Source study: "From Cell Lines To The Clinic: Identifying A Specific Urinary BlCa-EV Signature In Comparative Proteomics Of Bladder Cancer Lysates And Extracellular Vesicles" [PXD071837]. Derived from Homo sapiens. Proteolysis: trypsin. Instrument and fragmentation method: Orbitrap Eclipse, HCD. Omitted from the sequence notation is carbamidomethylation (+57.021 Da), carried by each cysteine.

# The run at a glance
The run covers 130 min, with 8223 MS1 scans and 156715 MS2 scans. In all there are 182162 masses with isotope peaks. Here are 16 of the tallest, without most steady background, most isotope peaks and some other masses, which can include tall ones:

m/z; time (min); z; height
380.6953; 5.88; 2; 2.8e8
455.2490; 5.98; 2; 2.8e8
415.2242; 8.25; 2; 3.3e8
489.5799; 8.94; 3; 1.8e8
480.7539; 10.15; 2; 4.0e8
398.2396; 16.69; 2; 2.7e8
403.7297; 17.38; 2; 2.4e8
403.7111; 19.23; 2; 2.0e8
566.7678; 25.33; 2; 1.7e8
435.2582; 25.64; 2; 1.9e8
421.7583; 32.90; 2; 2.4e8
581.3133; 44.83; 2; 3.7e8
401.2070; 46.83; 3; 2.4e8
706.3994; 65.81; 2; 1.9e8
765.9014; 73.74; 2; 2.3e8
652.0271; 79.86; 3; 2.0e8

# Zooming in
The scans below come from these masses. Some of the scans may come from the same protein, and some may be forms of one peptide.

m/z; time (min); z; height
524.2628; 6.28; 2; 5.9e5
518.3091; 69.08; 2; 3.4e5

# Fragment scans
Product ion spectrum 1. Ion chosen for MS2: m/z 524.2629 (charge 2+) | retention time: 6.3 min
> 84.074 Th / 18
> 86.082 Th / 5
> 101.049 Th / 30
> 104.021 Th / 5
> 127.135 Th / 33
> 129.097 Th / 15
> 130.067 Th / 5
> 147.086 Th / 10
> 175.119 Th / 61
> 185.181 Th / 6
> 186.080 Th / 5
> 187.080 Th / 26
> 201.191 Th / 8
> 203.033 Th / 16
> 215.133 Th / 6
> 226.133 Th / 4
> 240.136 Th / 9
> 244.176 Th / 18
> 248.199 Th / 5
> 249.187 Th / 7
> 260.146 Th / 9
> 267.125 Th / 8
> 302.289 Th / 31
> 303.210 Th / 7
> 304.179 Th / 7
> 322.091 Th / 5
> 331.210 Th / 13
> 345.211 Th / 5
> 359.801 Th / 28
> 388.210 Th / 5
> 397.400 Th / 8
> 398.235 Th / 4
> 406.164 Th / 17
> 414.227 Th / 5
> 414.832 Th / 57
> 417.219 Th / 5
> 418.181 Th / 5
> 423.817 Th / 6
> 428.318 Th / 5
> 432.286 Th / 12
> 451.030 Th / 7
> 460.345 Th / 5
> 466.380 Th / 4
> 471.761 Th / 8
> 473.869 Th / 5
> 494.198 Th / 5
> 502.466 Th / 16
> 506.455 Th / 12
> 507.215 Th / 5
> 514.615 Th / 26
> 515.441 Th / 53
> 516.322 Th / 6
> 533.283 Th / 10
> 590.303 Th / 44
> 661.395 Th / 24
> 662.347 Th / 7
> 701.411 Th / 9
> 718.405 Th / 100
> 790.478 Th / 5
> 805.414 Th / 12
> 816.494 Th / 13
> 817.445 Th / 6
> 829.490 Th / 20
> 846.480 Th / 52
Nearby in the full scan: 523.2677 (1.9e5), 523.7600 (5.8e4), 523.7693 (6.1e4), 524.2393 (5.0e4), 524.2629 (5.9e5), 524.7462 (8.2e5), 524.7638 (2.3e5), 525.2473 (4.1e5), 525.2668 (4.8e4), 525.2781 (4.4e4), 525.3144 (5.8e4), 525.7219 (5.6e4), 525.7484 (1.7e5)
Proposed peptides:
#1 EAEKDSGRR (very strong)
From: Isoform 4 of Lysine-specific demethylase 2B (KDM2B, Q8NHM5-4)
Peak assignments:
y1	175.119
y2	331.210
y5	590.303
y6	718.405

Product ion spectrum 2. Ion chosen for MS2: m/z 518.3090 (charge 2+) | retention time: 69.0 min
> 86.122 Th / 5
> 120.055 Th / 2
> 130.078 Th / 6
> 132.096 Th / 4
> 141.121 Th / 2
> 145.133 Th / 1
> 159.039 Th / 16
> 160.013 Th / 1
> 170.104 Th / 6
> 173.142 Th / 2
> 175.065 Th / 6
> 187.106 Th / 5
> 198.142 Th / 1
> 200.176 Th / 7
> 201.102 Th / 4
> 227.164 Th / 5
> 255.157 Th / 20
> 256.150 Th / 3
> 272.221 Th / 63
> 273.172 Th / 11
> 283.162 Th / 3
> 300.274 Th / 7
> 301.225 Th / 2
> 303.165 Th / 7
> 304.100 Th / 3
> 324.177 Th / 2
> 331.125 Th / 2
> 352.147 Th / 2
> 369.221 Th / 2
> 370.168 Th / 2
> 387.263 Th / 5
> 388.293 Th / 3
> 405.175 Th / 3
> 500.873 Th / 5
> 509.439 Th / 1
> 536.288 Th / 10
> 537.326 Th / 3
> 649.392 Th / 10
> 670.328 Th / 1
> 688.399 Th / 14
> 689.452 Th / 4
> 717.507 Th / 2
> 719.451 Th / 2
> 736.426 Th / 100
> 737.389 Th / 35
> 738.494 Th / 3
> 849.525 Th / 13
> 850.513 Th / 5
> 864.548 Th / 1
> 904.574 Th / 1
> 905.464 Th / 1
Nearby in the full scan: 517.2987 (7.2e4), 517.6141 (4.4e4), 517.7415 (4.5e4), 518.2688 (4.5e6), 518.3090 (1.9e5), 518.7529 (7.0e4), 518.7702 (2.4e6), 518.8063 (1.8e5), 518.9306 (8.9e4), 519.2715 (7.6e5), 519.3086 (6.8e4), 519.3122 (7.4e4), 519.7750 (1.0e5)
Proposed peptides:
#1 SVLSEKFIL (moderate)
From: Mast/stem cell growth factor receptor Kit (KIT, P10721), if the peptide is right
Peak assignments:
b2	187.106
b4-H2O	369.221
y5	649.392
y6	736.426
y7	849.525

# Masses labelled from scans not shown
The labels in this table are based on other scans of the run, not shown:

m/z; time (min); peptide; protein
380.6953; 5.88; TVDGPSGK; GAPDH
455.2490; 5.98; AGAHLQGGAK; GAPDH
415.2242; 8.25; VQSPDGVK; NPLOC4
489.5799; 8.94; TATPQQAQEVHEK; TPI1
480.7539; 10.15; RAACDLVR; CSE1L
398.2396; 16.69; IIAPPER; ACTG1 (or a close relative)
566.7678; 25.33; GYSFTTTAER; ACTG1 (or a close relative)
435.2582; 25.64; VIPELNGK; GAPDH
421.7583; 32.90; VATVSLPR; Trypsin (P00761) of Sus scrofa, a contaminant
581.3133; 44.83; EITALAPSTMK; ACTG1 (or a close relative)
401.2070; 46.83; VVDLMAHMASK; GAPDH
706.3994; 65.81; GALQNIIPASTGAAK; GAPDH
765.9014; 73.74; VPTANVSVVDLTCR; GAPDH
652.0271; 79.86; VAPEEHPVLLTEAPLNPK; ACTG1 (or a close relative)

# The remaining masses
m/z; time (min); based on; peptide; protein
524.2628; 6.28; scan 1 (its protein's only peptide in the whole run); EAEKDSGRR; KDM2B (rests on one peptide)
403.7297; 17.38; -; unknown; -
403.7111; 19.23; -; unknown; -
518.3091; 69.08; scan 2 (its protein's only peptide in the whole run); SVLSEKFIL (uncertain); KIT, if the peptide is right (rests on one peptide)